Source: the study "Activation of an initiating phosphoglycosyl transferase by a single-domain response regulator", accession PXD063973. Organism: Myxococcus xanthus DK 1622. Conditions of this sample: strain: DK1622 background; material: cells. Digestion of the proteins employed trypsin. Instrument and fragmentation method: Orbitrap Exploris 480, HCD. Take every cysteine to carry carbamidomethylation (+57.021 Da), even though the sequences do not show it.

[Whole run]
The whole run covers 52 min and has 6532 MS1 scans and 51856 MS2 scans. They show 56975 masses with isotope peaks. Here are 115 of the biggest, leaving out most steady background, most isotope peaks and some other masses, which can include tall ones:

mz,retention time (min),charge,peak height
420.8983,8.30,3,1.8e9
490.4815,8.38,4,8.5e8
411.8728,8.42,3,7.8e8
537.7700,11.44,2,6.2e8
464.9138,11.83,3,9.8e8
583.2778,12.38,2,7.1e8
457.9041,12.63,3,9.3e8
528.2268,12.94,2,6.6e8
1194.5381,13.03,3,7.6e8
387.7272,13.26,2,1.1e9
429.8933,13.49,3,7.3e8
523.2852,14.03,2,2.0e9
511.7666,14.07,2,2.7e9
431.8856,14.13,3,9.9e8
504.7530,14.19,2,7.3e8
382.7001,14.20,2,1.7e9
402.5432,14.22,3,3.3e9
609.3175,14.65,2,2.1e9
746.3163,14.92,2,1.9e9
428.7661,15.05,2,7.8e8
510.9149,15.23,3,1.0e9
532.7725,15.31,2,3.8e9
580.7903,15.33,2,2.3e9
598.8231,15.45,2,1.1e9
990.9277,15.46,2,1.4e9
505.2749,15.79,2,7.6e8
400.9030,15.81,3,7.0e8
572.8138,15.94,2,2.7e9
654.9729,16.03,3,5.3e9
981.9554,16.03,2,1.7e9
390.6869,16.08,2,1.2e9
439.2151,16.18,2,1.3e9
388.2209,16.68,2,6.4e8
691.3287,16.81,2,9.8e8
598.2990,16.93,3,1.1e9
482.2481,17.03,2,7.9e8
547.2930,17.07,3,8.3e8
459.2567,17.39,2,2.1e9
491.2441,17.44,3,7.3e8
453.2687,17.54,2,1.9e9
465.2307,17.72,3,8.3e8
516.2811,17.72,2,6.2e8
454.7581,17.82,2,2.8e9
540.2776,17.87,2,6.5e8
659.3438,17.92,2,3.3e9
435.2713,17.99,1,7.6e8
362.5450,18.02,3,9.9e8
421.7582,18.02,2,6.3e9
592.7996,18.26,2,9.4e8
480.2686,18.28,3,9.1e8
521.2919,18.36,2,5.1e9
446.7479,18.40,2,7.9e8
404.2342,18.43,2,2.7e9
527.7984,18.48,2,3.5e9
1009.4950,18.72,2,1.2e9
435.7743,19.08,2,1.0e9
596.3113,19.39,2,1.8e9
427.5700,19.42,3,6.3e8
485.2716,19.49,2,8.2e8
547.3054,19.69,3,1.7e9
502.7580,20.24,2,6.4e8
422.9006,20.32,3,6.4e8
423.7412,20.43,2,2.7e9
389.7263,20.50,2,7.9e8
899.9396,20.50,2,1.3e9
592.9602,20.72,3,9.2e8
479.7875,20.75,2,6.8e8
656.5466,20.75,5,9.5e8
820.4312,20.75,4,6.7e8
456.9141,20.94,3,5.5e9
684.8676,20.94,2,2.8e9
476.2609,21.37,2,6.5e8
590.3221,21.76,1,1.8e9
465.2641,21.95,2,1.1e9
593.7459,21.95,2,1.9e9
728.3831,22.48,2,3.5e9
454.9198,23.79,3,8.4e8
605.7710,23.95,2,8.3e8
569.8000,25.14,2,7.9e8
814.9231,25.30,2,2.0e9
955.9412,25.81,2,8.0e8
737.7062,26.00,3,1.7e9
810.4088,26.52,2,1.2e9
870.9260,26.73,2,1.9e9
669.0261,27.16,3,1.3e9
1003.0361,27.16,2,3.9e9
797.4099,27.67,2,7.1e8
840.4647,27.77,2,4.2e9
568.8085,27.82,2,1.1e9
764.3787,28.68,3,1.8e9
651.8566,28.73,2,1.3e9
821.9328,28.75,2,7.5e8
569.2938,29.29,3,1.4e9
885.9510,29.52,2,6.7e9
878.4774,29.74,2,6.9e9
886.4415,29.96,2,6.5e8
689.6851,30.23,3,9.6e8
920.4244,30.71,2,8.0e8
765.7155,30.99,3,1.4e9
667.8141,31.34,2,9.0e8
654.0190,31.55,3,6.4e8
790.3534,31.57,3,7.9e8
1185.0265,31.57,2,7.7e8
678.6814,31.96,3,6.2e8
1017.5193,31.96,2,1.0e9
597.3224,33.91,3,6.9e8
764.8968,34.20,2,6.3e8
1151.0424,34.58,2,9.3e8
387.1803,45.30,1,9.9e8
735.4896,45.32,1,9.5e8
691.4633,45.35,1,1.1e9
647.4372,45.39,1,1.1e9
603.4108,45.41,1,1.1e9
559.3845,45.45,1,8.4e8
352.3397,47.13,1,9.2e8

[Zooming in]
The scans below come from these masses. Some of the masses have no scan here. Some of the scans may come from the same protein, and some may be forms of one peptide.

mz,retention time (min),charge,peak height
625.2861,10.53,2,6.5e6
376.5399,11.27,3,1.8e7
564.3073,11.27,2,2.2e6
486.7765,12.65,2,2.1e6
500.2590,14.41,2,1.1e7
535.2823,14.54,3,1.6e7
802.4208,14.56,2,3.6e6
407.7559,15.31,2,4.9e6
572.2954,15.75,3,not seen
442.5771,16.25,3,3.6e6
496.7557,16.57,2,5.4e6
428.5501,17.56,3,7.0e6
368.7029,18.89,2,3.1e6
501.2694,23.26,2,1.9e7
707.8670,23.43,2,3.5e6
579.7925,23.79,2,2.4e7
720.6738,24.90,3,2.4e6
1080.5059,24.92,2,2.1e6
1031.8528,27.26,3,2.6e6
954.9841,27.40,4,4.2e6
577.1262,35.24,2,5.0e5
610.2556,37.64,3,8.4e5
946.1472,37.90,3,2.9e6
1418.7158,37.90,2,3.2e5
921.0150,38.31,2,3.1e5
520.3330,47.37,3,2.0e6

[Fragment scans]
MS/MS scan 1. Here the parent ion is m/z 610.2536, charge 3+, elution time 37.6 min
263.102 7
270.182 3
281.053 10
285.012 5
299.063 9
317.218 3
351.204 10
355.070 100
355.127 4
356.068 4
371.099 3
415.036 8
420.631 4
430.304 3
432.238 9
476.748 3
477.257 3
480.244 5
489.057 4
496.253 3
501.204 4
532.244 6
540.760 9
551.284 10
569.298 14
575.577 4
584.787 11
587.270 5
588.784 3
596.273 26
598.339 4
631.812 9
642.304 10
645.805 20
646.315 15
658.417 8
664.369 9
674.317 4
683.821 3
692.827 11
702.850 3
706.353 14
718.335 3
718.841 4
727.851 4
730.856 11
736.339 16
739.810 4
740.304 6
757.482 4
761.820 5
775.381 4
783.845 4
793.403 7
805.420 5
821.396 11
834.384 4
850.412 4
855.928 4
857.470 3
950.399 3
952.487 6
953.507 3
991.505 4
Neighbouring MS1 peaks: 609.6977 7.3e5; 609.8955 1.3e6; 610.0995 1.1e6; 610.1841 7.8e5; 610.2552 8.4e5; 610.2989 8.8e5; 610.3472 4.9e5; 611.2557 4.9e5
Peaks accounted for: no ion series assigned
Matches: unidentified
Part of the spectrum fits: NKDFTDRDAQVLGLSTDSEFVHHAWR [z=5] - y3 432.238, y4 569.298, y5 706.353, y6 805.420, y7 952.487

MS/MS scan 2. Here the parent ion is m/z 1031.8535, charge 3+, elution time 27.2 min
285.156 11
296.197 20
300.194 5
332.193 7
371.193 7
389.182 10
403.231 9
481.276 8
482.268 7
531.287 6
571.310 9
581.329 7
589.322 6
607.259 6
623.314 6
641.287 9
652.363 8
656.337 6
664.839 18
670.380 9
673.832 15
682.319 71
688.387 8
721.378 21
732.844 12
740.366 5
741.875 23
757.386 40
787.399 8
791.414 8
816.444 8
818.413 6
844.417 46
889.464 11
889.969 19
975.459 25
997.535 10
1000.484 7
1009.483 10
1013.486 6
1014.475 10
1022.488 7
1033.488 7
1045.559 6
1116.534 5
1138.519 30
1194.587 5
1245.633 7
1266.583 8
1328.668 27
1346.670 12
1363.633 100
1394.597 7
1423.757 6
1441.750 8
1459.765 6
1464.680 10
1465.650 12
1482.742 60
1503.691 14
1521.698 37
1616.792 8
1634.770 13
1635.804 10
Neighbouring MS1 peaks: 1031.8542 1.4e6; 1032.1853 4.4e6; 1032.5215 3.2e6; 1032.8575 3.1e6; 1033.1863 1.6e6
Peaks accounted for:
b3	300.194
y3	332.193
internal PQY	389.182
y4	403.231
y5	531.287
b6-H2O	571.310
b6	589.322
internal PQYMS	607.259
b7-H2O	670.380
y12++	682.319
b7	688.387
y13++	732.844
y7-NH3	740.366
y7	757.386
b8	816.444
y8	844.417
y9	975.459
b10	1045.559
y10	1138.519
y22-H2O++	1194.587
b12	1245.633
y11	1266.583
b13-H2O	1328.668
b13	1346.670
y12	1363.633
b14-H2O	1441.750
b14	1459.765
y13	1464.680
y14-H2O	1503.691
y14	1521.698
y15-H2O	1616.792
y15	1634.770
Matches: {"VLSSTTVQTQEATIIGTPQYMSPEQAQGK": 0.99}
From: Serine/threonine protein kinase (MXAN_6183, Q1CZ59)

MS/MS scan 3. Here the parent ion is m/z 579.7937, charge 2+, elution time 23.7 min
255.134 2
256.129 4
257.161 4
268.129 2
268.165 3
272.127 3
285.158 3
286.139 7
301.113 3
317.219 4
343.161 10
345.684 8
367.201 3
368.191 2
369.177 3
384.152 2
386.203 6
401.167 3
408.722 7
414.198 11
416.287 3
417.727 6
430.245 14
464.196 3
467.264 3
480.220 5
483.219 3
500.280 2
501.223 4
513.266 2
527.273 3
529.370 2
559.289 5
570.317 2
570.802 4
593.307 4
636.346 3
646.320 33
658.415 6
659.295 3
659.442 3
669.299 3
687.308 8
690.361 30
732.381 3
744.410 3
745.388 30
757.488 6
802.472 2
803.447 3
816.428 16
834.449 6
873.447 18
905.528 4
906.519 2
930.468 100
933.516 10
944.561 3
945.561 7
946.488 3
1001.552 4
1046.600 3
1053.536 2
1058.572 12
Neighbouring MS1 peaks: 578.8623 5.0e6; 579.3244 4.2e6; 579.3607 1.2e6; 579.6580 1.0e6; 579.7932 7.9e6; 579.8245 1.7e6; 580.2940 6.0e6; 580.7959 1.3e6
Peaks accounted for:
b3-H2O	268.129
internal GGAV	285.158
b3	286.139
b4	343.161
a5	386.203
b5	414.198
y3	430.245
b6	513.266
y4	559.289
y5	646.320
y6	745.388
y7	816.428
y8	873.447
y9	930.468
Matches: {"DLGGAVSEWPK": 0.99}
From: Serine/threonine protein kinase (MXAN_6183, Q1CZ59)

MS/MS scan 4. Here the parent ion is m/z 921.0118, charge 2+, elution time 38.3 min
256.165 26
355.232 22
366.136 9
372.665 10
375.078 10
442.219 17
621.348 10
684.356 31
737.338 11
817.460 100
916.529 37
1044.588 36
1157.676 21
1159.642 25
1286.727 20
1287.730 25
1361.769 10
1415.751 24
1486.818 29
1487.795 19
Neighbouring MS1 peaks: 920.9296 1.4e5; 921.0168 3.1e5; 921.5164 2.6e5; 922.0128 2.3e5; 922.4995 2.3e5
Peaks accounted for:
b3	256.165
b4	355.232
b7	684.356
y7	817.460
y8	916.529
y9	1044.588
y10	1157.676
y11	1286.727
y11 isotope	1287.730
y12	1415.751
Matches: {"AALVAEELQVPLLTMSR": 0.99}
From: Conserved domain protein (MXAN_0751, Q1DEA6)

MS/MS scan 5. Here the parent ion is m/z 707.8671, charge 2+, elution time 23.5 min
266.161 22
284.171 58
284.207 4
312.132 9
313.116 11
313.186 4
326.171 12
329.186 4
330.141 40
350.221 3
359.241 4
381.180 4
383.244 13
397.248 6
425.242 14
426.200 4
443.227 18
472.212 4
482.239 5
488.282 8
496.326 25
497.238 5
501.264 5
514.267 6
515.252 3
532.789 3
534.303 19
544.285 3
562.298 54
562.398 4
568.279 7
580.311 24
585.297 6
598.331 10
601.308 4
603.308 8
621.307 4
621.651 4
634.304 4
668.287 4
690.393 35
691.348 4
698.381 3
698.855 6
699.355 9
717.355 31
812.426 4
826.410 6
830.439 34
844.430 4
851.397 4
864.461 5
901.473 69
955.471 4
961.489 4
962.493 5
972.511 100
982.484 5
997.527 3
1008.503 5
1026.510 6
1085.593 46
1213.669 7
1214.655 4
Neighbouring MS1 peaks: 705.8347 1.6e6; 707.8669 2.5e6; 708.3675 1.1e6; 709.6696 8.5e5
Peaks accounted for:
b3-H2O	312.132
b3-NH3	313.116
internal QLA	313.186
b3	330.141
y3	359.241
b4-NH3	426.200
b4	443.227
y4	488.282
b5-NH3	497.238
b5	514.267
y10-H2O++	534.303
b6-NH3	568.279
b6	585.297
y11-H2O++	598.331
y5	603.308
b7	698.381
precursor-H2O++	698.855
precursor-NH3++	699.355
y6	717.355
b8	812.426
y7	830.439
y8	901.473
y9-NH3	955.471
y9	972.511
y10	1085.593
y11	1213.669
Matches: {"NSQLAALNDELAR": 0.99}
From: Chemotaxis protein MotB (MXAN_0855, Q1DE07)

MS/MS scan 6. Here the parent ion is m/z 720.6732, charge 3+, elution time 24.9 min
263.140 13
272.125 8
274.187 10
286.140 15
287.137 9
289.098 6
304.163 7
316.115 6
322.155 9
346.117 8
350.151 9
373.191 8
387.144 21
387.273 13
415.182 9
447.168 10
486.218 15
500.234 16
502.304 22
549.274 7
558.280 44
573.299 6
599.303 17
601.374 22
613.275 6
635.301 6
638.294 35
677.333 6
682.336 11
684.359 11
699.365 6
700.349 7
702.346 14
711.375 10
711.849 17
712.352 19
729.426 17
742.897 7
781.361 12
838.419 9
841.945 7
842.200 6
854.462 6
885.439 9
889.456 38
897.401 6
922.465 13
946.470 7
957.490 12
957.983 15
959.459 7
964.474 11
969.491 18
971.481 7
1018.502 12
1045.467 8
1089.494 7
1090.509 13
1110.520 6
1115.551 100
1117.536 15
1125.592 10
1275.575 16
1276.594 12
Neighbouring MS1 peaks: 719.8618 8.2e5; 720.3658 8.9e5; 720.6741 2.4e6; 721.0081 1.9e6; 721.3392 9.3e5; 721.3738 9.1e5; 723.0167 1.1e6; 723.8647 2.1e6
Peaks accounted for:
internal AEA	272.125
y2	274.187
b3	286.140
internal TGQ	287.137
internal QC	289.098
internal DAE	316.115
internal GQC	346.117
y3	387.273
b4	415.182
internal TGQC	447.168
b5	486.218
y4	502.304
y9-H2O++	549.274
y9++	558.280
b6	599.303
y5	601.374
y10++	638.294
b7-H2O	682.336
b7	700.349
y6	729.426
y13++	781.361
b9	885.439
y7	889.456
y8	1018.502
b10	1045.467
y9	1115.551
y10	1275.575
Matches: {"VDAEALTGQCPECQVDLVR": 0.99}
From: Transcription factor zinc-finger domain-containing protein (MXAN_4910, Q1D2Q6)

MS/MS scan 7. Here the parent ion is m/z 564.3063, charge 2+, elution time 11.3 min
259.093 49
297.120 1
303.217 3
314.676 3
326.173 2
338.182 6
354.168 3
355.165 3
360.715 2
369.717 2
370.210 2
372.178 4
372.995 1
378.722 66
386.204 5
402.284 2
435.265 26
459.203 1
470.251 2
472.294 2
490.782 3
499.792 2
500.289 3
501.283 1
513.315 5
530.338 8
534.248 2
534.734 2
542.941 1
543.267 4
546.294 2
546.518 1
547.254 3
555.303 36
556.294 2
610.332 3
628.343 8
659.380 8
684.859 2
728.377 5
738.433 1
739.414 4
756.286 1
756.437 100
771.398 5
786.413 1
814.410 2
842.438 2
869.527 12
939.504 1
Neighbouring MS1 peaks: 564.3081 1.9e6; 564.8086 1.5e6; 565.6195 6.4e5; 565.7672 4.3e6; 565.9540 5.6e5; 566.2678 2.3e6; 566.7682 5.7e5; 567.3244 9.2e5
Peaks accounted for:
b2	259.093
y2	303.217
b3-H2O	354.168
internal PEQ	355.165
y6-H2O++	369.717
y6-NH3++	370.210
b3	372.178
y6++	378.722
y3	402.284
y7++	435.265
y8-H2O++	490.782
y4-NH3	513.315
y4	530.338
precursor-H2O++	555.303
internal PEQVR	610.332
y5	659.380
y6-H2O	738.433
y6-NH3	739.414
y6	756.437
y7	869.527
Matches: {"EELPEQVRK": 0.99}
From: Serine/threonine protein kinase (MXAN_6183, Q1CZ59)

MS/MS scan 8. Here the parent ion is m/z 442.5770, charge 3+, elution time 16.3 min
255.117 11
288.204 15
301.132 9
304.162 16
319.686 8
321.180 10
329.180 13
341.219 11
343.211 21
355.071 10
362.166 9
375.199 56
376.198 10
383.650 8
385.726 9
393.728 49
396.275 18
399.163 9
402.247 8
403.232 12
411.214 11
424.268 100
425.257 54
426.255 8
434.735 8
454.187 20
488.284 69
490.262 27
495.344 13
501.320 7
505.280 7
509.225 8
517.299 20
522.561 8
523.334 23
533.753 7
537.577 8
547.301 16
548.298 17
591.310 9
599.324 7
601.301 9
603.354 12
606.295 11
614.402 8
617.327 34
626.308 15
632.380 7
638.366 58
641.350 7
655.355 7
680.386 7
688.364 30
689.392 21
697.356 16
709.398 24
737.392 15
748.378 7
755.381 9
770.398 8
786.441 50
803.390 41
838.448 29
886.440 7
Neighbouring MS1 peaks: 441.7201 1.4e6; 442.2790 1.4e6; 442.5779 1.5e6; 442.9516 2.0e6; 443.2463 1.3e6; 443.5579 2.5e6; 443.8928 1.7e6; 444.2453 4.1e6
Peaks accounted for:
y2	304.162
b6++	319.686
y3	375.199
a4	396.275
b8-NH3++	411.214
b4	424.268
y4	488.284
a5	495.344
b5	523.334
y5-H2O	599.324
y5	617.327
b6	638.366
y6	688.364
b7	709.398
y7	803.390
b8	838.448
Matches: {"RAPVVDAELAER": 0.99}
From: Uncharacterized protein (MXAN_4289, Q1D4F9)

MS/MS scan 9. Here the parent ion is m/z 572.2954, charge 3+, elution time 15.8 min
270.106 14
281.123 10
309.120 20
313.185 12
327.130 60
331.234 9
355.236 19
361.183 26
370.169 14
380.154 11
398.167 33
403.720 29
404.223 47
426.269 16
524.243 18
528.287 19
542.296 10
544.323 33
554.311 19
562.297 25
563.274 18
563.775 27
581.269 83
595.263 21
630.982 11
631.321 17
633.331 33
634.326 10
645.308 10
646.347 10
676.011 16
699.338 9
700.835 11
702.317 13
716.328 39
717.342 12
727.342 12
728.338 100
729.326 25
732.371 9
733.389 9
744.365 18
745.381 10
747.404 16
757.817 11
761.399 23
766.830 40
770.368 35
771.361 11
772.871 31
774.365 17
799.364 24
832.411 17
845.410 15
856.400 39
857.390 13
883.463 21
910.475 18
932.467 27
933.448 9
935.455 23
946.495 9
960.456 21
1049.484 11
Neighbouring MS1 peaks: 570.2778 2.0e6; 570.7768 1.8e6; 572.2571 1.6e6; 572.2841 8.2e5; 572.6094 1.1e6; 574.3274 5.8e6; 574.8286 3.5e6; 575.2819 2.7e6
Peaks accounted for:
a3	313.185
y5	562.297
y6	633.331
b7	699.338
y7-NH3	744.365
y7	761.399
b8	770.368
y8	832.411
b9	883.463
Matches: {"KDPTADAALAQASQTAR": 0.90}
From: Conserved domain protein (MXAN_0751, Q1DEA6)

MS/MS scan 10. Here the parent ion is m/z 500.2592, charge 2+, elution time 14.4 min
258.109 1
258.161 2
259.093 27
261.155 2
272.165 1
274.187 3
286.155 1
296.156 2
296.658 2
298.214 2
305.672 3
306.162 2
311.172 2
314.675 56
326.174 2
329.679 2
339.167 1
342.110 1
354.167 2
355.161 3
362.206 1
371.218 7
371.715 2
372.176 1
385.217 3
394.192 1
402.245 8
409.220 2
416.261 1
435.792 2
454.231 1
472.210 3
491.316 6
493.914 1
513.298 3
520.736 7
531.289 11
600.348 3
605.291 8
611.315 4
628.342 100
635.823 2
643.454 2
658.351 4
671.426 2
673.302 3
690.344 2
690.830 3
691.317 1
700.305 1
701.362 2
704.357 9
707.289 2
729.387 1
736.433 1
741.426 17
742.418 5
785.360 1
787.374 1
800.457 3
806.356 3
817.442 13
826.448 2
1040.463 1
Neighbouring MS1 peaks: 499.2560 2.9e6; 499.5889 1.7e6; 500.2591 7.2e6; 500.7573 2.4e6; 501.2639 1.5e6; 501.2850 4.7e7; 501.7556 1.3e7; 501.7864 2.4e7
Compared with scan 7, this peptide measures about 128.09 Da lighter. Shared peaks include that scan's b2 and b3. Moved by the same mass, divided by the ion's charge: that scan's y3 to 274.187 (y2 here), y4 to 402.245 (y3 here), y5 to 531.289 (y4 here), y6 to 628.342 (y5 here), y6++ to 314.675 (y5++ here).
Peaks accounted for:
internal EQ	258.109
b2	259.093
y2	274.187
y5-H2O++	305.672
y5-NH3++	306.162
y5++	314.675
b3-H2O	354.167
internal PEQ	355.161
y6++	371.218
b3	372.176
y3-NH3	385.217
y3	402.245
internal PEQV	454.231
y4	531.289
y5-NH3	611.315
y5	628.342
y6	741.426
Matches: {"EELPEQVR": 0.99}
From: Serine/threonine protein kinase (MXAN_6183, Q1CZ59)
Probable co-eluting peptide: VWGDPHVDESDGGK [z=3] - y3 261.155, b2 286.155, y7 707.289, y8 806.356, y10 1040.463

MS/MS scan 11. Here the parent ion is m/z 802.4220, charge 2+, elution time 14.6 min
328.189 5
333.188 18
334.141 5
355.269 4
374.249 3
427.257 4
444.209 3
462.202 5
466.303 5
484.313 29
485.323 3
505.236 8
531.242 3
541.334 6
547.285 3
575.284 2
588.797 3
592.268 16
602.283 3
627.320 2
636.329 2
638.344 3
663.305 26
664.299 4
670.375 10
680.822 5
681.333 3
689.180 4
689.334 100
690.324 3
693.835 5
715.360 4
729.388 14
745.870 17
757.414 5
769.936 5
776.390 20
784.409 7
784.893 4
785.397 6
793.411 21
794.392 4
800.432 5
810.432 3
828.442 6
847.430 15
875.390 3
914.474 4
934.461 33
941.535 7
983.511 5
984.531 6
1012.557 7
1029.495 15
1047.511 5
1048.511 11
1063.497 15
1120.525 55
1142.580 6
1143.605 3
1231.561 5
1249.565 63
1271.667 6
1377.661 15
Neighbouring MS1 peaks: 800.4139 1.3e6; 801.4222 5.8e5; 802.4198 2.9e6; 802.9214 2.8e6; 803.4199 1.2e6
Peaks accounted for:
y3	333.188
b3	355.269
internal KEGE	444.209
b4-H2O	466.303
b4	484.313
y5	505.236
b5	541.334
y6	592.268
b13-H2O++	627.320
b13++	636.329
y7	663.305
b6	670.375
y14-NH3++	680.822
y14++	689.334
b15++	715.360
y15++	745.870
b7	757.414
y8	776.390
precursor-H2O++	793.411
b8-H2O	810.432
b8	828.442
y9	847.430
y10	934.461
b9	941.535
b10	1012.557
y11	1063.497
y12	1120.525
y13-H2O	1231.561
y13	1249.565
b13	1271.667
y14	1377.661
Matches: {"LLKEGESALASGDASR": 0.90}
From: Serine/threonine protein kinase (MXAN_6183, Q1CZ59)

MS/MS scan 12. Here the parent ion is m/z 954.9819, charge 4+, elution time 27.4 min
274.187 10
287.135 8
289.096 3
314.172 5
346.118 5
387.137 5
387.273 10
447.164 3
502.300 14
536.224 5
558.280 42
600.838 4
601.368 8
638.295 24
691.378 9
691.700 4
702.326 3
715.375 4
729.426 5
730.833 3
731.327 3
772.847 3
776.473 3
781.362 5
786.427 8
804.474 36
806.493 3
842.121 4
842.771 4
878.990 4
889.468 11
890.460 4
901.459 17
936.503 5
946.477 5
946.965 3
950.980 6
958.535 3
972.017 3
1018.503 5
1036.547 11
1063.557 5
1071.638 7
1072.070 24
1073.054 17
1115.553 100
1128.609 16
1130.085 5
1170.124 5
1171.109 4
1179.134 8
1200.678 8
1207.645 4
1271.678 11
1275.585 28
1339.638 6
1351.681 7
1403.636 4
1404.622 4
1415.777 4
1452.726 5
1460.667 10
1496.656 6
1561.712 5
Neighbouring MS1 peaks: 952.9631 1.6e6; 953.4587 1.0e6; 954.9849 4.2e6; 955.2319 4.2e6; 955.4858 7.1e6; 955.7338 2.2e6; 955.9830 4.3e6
Against scan 6, the neutral mass is about 1656.90 Da heavier. Recurring here: that scan's y6, y7, y8, y9, y9++, y10, y10++ and y13++.
Peaks accounted for:
y2	274.187
internal TGQ	287.135
internal QC	289.096
internal EAL	314.172
internal GQC	346.118
internal CPE	387.137
y3	387.273
internal TGQC	447.164
y4	502.300
y9++	558.280
b11++	600.838
y5	601.368
y10++	638.295
y11++	702.326
y6	729.426
y12++	730.833
y13-NH3++	772.847
y13++	781.362
b23+++	786.427
b7	804.474
b17++	878.990
y7	889.468
b26+++	901.459
b18++	936.503
b9	958.535
b19++	972.017
y8	1018.503
b20++	1036.547
b21-NH3++	1063.557
b10	1071.638
b21++	1072.070
y9	1115.553
b22++	1128.609
b23-H2O++	1170.124
b23++	1179.134
b11	1200.678
b24++	1207.645
b25++	1271.678
y10	1275.585
b26++	1351.681
y11	1403.636
b13	1415.777
y12	1460.667
y13	1561.712
Matches: {"VLLHNNLPGLESQGGKVDAEALTGQCPECQVDLVR": 0.99}
From: Transcription factor zinc-finger domain-containing protein (MXAN_4910, Q1D2Q6)

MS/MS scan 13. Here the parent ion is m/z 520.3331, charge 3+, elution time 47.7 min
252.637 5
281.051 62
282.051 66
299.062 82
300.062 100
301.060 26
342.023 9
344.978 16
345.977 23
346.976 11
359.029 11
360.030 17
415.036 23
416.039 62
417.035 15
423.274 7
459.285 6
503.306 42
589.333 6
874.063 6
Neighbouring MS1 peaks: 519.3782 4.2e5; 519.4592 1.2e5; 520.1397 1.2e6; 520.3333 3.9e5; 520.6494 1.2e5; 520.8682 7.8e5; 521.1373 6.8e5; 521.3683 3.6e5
Peaks accounted for: no ion series assigned
Matches: not identified

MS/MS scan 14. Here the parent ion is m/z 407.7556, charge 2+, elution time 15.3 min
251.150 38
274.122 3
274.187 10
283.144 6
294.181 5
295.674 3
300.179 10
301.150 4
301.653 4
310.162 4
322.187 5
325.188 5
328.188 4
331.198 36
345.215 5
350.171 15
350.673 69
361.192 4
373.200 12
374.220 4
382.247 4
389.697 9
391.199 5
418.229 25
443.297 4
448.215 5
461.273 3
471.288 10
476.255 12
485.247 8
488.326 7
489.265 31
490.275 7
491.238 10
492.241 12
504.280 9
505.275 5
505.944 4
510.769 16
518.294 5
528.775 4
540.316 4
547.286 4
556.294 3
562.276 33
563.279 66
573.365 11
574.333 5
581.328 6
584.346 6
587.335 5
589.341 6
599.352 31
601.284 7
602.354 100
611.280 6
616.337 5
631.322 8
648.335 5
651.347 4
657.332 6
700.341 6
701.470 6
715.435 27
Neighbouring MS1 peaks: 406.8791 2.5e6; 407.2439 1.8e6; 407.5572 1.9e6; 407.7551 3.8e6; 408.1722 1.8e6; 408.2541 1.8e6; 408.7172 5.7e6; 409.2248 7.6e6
Peaks accounted for:
y3	331.198
y4	418.229
y5	489.265
y6	602.354
y7	715.435
Matches: {"VLLASPSK": 0.99}
From: Uncharacterized protein (MXAN_4289, Q1D4F9)

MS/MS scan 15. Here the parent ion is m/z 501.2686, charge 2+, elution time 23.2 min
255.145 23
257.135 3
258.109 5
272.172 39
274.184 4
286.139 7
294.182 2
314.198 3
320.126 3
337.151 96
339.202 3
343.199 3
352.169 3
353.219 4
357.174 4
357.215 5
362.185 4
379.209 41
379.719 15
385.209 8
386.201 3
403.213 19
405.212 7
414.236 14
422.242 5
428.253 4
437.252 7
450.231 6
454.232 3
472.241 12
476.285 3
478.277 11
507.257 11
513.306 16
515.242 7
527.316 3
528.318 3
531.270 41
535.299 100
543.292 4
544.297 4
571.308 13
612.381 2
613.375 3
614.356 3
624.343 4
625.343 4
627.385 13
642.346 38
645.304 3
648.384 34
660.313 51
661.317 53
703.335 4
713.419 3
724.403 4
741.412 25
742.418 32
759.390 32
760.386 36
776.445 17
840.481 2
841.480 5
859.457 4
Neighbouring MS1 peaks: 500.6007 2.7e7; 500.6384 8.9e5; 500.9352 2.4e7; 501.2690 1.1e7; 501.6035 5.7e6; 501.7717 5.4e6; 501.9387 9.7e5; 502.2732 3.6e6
Peaks accounted for: no ion series assigned
Matches: unidentified
Part of the spectrum fits: DLKDVAVVEQMPR [z=3] - y2 272.172, b3 357.215, y3 403.213, b4 472.241, y4 531.270, b5 571.308, b6 642.346, y5 660.313, b7 741.412, b8 840.481

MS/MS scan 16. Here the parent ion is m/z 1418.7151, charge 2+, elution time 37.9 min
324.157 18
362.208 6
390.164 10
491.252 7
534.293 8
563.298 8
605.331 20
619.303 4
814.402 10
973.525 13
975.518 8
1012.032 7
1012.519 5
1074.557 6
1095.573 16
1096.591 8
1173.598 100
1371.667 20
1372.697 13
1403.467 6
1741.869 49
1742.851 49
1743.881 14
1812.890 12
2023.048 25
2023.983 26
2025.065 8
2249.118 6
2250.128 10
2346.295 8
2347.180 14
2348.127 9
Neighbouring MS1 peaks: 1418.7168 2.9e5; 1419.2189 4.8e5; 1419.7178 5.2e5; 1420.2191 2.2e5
Peaks accounted for:
internal EPP	324.157
b3	362.208
internal YEP	390.164
b4	491.252
internal PPEPL	534.293
y5	563.298
internal PPEPLA	605.331
b7	814.402
y9	973.525
y19++	1012.032
y10	1074.557
b10	1095.573
y22++	1173.598
y13	1371.667
y16	1741.869
y17	1812.890
y19	2023.048
y21	2249.118
y21 isotope	2250.128
Matches: {"VVYEPPEPLAPLCPEATPEAISAVMR": 0.90}
From: Serine/threonine protein kinase (MXAN_6183, Q1CZ59)

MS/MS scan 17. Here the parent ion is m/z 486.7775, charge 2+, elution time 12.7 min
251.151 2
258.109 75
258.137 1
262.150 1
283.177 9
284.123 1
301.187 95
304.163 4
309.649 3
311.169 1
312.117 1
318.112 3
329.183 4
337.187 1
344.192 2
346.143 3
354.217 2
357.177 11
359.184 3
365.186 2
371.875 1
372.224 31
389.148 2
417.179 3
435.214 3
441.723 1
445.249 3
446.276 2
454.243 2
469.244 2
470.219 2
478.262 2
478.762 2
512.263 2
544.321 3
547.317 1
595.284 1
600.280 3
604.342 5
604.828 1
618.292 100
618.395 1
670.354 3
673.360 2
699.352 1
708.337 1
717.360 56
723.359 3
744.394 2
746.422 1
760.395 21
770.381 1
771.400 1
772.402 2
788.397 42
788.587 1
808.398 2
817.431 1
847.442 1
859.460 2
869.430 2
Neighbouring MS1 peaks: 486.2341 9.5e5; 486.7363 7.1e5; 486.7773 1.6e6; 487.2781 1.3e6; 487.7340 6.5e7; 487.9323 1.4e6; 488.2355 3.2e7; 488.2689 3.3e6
Peaks accounted for:
y6++	337.187
y4	445.249
precursor-NH3++	478.262
precursor-NH3++ isotope	478.762
y5	544.321
y6	673.360
y7	760.395
y8	859.460
Matches: {"LVSEVAQAR": 0.90}
From: histidine kinase (MXAN_1350, Q1DCL6)
Probable co-eluting peptide: DAAVMDAPGK [z=2] - b3 258.109, y3 301.187, b4 357.177, y4 372.224, y6 618.292, y7 717.360, y8 788.397

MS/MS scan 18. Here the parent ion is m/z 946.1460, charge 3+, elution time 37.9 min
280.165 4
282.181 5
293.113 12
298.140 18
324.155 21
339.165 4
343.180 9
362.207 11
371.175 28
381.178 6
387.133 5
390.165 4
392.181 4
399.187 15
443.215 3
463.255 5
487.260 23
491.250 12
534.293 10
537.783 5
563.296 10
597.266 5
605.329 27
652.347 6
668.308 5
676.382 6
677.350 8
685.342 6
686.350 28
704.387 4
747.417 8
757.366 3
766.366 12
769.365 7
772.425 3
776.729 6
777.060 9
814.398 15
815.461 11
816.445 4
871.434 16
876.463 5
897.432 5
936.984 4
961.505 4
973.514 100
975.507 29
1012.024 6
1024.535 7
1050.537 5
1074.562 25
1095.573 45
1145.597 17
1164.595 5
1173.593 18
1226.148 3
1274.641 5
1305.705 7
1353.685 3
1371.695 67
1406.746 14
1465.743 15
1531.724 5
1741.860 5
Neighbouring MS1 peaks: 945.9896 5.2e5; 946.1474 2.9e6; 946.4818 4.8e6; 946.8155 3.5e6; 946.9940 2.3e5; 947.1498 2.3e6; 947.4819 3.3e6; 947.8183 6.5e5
The same neutral mass as scan 16, in a different charge state and at about the same time. The peaks in common include that scan's b10, y5, y9, y10, y13, y16, y19++ and y22++.
Peaks accounted for:
internal PLA	282.181
internal YE	293.113
internal PEA	298.140
internal EPP	324.155
b3	362.207
internal PLC	371.175
internal CPE	387.133
internal YEP	390.165
internal VYE	392.181
internal PEAT	399.187
a4	463.255
y9++	487.260
b4	491.250
internal PPEPL	534.293
y10++	537.783
y5	563.296
internal PLCPE	597.266
internal PPEPLA	605.329
internal PLAPLC	652.347
internal PLCPEA	668.308
y6	676.382
y13-H2O++	677.350
y13++	686.350
y7	747.417
y14-H2O++	757.366
y14++	766.366
b7	814.398
y16++	871.434
y8	876.463
y9	973.514
y19++	1012.024
b9	1024.535
y10	1074.562
b10	1095.573
y11	1145.597
y22-H2O++	1164.595
y22++	1173.593
y12	1274.641
b12	1305.705
y13-H2O	1353.685
y13	1371.695
b13	1465.743
y14	1531.724
y16	1741.860
Matches: {"VVYEPPEPLAPLCPEATPEAISAVMR": 0.99}
From: Serine/threonine protein kinase (MXAN_6183, Q1CZ59)

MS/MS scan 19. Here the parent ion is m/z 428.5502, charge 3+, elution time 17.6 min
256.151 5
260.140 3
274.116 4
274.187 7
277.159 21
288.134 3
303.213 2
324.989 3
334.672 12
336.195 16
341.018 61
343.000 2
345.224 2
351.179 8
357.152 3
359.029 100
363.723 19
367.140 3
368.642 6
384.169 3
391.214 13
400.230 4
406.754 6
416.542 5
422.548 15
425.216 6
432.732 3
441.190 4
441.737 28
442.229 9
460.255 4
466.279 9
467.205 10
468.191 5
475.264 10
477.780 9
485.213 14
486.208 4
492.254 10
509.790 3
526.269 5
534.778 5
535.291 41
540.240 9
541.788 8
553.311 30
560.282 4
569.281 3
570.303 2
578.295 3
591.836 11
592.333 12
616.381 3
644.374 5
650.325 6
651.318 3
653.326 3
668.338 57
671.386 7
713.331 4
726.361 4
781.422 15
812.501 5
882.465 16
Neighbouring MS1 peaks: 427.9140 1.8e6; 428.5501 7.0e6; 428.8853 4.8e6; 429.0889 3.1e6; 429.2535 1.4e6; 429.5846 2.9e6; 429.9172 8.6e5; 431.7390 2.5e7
Peaks accounted for: no ion series assigned
Matches: unassigned

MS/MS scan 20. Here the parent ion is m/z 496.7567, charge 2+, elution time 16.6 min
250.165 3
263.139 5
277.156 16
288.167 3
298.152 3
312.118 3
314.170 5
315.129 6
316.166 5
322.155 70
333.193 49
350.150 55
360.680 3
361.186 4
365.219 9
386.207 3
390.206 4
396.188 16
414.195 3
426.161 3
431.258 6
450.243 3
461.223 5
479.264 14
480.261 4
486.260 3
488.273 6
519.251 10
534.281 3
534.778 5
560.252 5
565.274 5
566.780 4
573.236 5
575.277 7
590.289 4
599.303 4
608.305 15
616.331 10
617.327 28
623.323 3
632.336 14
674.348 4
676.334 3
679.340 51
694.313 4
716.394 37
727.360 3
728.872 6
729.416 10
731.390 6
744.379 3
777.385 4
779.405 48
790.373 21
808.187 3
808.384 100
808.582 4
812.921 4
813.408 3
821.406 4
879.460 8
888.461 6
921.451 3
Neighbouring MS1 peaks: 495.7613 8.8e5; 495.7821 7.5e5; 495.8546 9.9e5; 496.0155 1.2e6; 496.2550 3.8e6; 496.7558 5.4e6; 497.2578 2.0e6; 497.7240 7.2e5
Peaks accounted for:
b3	314.170
internal AEN	315.129
y3	365.219
y7-NH3++	396.188
y4	479.264
y5-H2O	590.289
y5	608.305
y6	679.340
y7-H2O	790.373
y7	808.384
Matches: {"ALEAENFAK": 0.99}
From: Chemotaxis protein MotB (MXAN_0855, Q1DE07)

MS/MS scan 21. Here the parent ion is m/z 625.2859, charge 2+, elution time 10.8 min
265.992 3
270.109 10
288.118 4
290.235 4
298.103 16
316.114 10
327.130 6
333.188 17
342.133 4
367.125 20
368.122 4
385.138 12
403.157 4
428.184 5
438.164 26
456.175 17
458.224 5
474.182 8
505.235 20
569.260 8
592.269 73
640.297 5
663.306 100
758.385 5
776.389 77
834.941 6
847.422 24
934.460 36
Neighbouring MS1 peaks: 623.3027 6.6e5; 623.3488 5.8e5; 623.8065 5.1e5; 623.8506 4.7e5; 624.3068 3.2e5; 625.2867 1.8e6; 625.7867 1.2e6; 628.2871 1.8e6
Compared with scan 11, the neutral mass is about 354.27 Da lighter. The peaks in common include that scan's y3, y5, y6, y7, y8, y9 and y10.
Peaks accounted for:
a3	288.118
b3-H2O	298.103
b3	316.114
y3	333.188
b4-H2O	385.138
b5-H2O	456.175
b5	474.182
y5	505.235
b6-H2O	569.260
y6	592.269
b7-H2O	640.297
y7	663.306
y8-H2O	758.385
y8	776.389
y9	847.422
y10	934.460
Matches: {"EGESALASGDASR": 0.99}
From: Serine/threonine protein kinase (MXAN_6183, Q1CZ59)

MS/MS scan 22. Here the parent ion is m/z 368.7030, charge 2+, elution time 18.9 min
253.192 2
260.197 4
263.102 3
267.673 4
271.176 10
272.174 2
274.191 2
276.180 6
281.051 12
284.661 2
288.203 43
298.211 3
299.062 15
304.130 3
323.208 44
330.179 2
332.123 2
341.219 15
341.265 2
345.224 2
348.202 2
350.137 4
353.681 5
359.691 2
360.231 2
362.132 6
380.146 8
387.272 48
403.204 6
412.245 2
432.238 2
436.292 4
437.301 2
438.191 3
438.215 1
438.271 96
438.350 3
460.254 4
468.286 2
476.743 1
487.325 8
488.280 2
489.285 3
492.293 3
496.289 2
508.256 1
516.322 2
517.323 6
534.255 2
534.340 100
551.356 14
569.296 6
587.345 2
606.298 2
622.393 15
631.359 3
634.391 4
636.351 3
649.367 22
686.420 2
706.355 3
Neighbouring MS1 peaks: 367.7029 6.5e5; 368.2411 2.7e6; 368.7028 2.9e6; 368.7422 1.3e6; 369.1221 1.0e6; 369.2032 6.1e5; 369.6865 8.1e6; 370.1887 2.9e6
Peaks accounted for: no ion series assigned
Matches: no reliable match

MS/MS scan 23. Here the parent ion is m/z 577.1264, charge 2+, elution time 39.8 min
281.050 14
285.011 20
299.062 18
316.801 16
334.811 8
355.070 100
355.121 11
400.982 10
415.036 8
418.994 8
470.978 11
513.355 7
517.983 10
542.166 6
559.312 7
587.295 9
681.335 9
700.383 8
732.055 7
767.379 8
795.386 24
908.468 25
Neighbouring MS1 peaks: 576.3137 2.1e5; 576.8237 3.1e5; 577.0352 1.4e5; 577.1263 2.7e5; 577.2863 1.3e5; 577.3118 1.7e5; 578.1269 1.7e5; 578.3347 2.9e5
Peaks accounted for: no ion series assigned
Matches: none found

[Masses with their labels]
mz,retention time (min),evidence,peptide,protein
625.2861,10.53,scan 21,EGESALASGDASR,Serine/threonine protein kinase (Q1CZ59)
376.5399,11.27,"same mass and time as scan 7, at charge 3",EELPEQVRK,Serine/threonine protein kinase (Q1CZ59)
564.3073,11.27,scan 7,EELPEQVRK,Serine/threonine protein kinase (Q1CZ59)
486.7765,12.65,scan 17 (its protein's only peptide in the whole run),LVSEVAQAR,histidine kinase (Q1DCL6) (rests on one peptide)
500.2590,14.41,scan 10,EELPEQVR,Serine/threonine protein kinase (Q1CZ59)
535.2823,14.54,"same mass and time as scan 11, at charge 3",LLKEGESALASGDASR,Serine/threonine protein kinase (Q1CZ59)
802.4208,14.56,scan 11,LLKEGESALASGDASR,Serine/threonine protein kinase (Q1CZ59)
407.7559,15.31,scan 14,VLLASPSK,Uncharacterized protein (Q1D4F9)
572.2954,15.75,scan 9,KDPTADAALAQASQTAR,Conserved domain protein (Q1DEA6)
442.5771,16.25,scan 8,RAPVVDAELAER,Uncharacterized protein (Q1D4F9)
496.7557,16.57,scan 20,ALEAENFAK,Chemotaxis protein MotB (Q1DE07)
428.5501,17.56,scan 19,unassigned,-
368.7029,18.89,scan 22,unassigned,-
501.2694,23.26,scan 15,unassigned,-
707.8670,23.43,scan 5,NSQLAALNDELAR,Chemotaxis protein MotB (Q1DE07)
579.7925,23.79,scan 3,DLGGAVSEWPK,Serine/threonine protein kinase (Q1CZ59)
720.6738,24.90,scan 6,VDAEALTGQCPECQVDLVR,Transcription factor zinc-finger domain-containing protein (Q1D2Q6)
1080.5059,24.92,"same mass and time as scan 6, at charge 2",VDAEALTGQCPECQVDLVR,Transcription factor zinc-finger domain-containing protein (Q1D2Q6)
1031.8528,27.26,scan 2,VLSSTTVQTQEATIIGTPQYMSPEQAQGK,Serine/threonine protein kinase (Q1CZ59)
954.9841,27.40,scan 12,VLLHNNLPGLESQGGKVDAEALTGQCPECQVDLVR,Transcription factor zinc-finger domain-containing protein (Q1D2Q6)
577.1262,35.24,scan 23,unassigned,-
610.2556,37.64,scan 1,unassigned,-
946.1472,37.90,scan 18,VVYEPPEPLAPLCPEATPEAISAVMR,Serine/threonine protein kinase (Q1CZ59)
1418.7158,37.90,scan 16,VVYEPPEPLAPLCPEATPEAISAVMR,Serine/threonine protein kinase (Q1CZ59)
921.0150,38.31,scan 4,AALVAEELQVPLLTMSR,Conserved domain protein (Q1DEA6)
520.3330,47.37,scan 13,unassigned,-

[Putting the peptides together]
- Scans 2, 3, 7, 10, 11, 16, 18 and 21: 7 peptides of Serine/threonine protein kinase (MXAN_6183, Q1CZ59). These scans cover residues 174-202, 241-266, 587-611 and 641-651 of its 671 residues.
- Scans 4 and 9: 2 peptides of Conserved domain protein (MXAN_0751, Q1DEA6). These scans cover residues 59-75 and 374-390 of its 726 residues.
- Scans 5 and 20: 2 peptides of Chemotaxis protein MotB (MXAN_0855, Q1DE07). These scans cover residues 28-36 and 94-106 of its 267 residues.
- Scans 6 and 12: 2 peptides of Transcription factor zinc-finger domain-containing protein (MXAN_4910, Q1D2Q6). These scans cover residues 39-73 of its 129 residues.
- Scans 8 and 14: 2 peptides of Uncharacterized protein (MXAN_4289, Q1D4F9). These scans cover residues 388-395 and 456-467 of its 496 residues.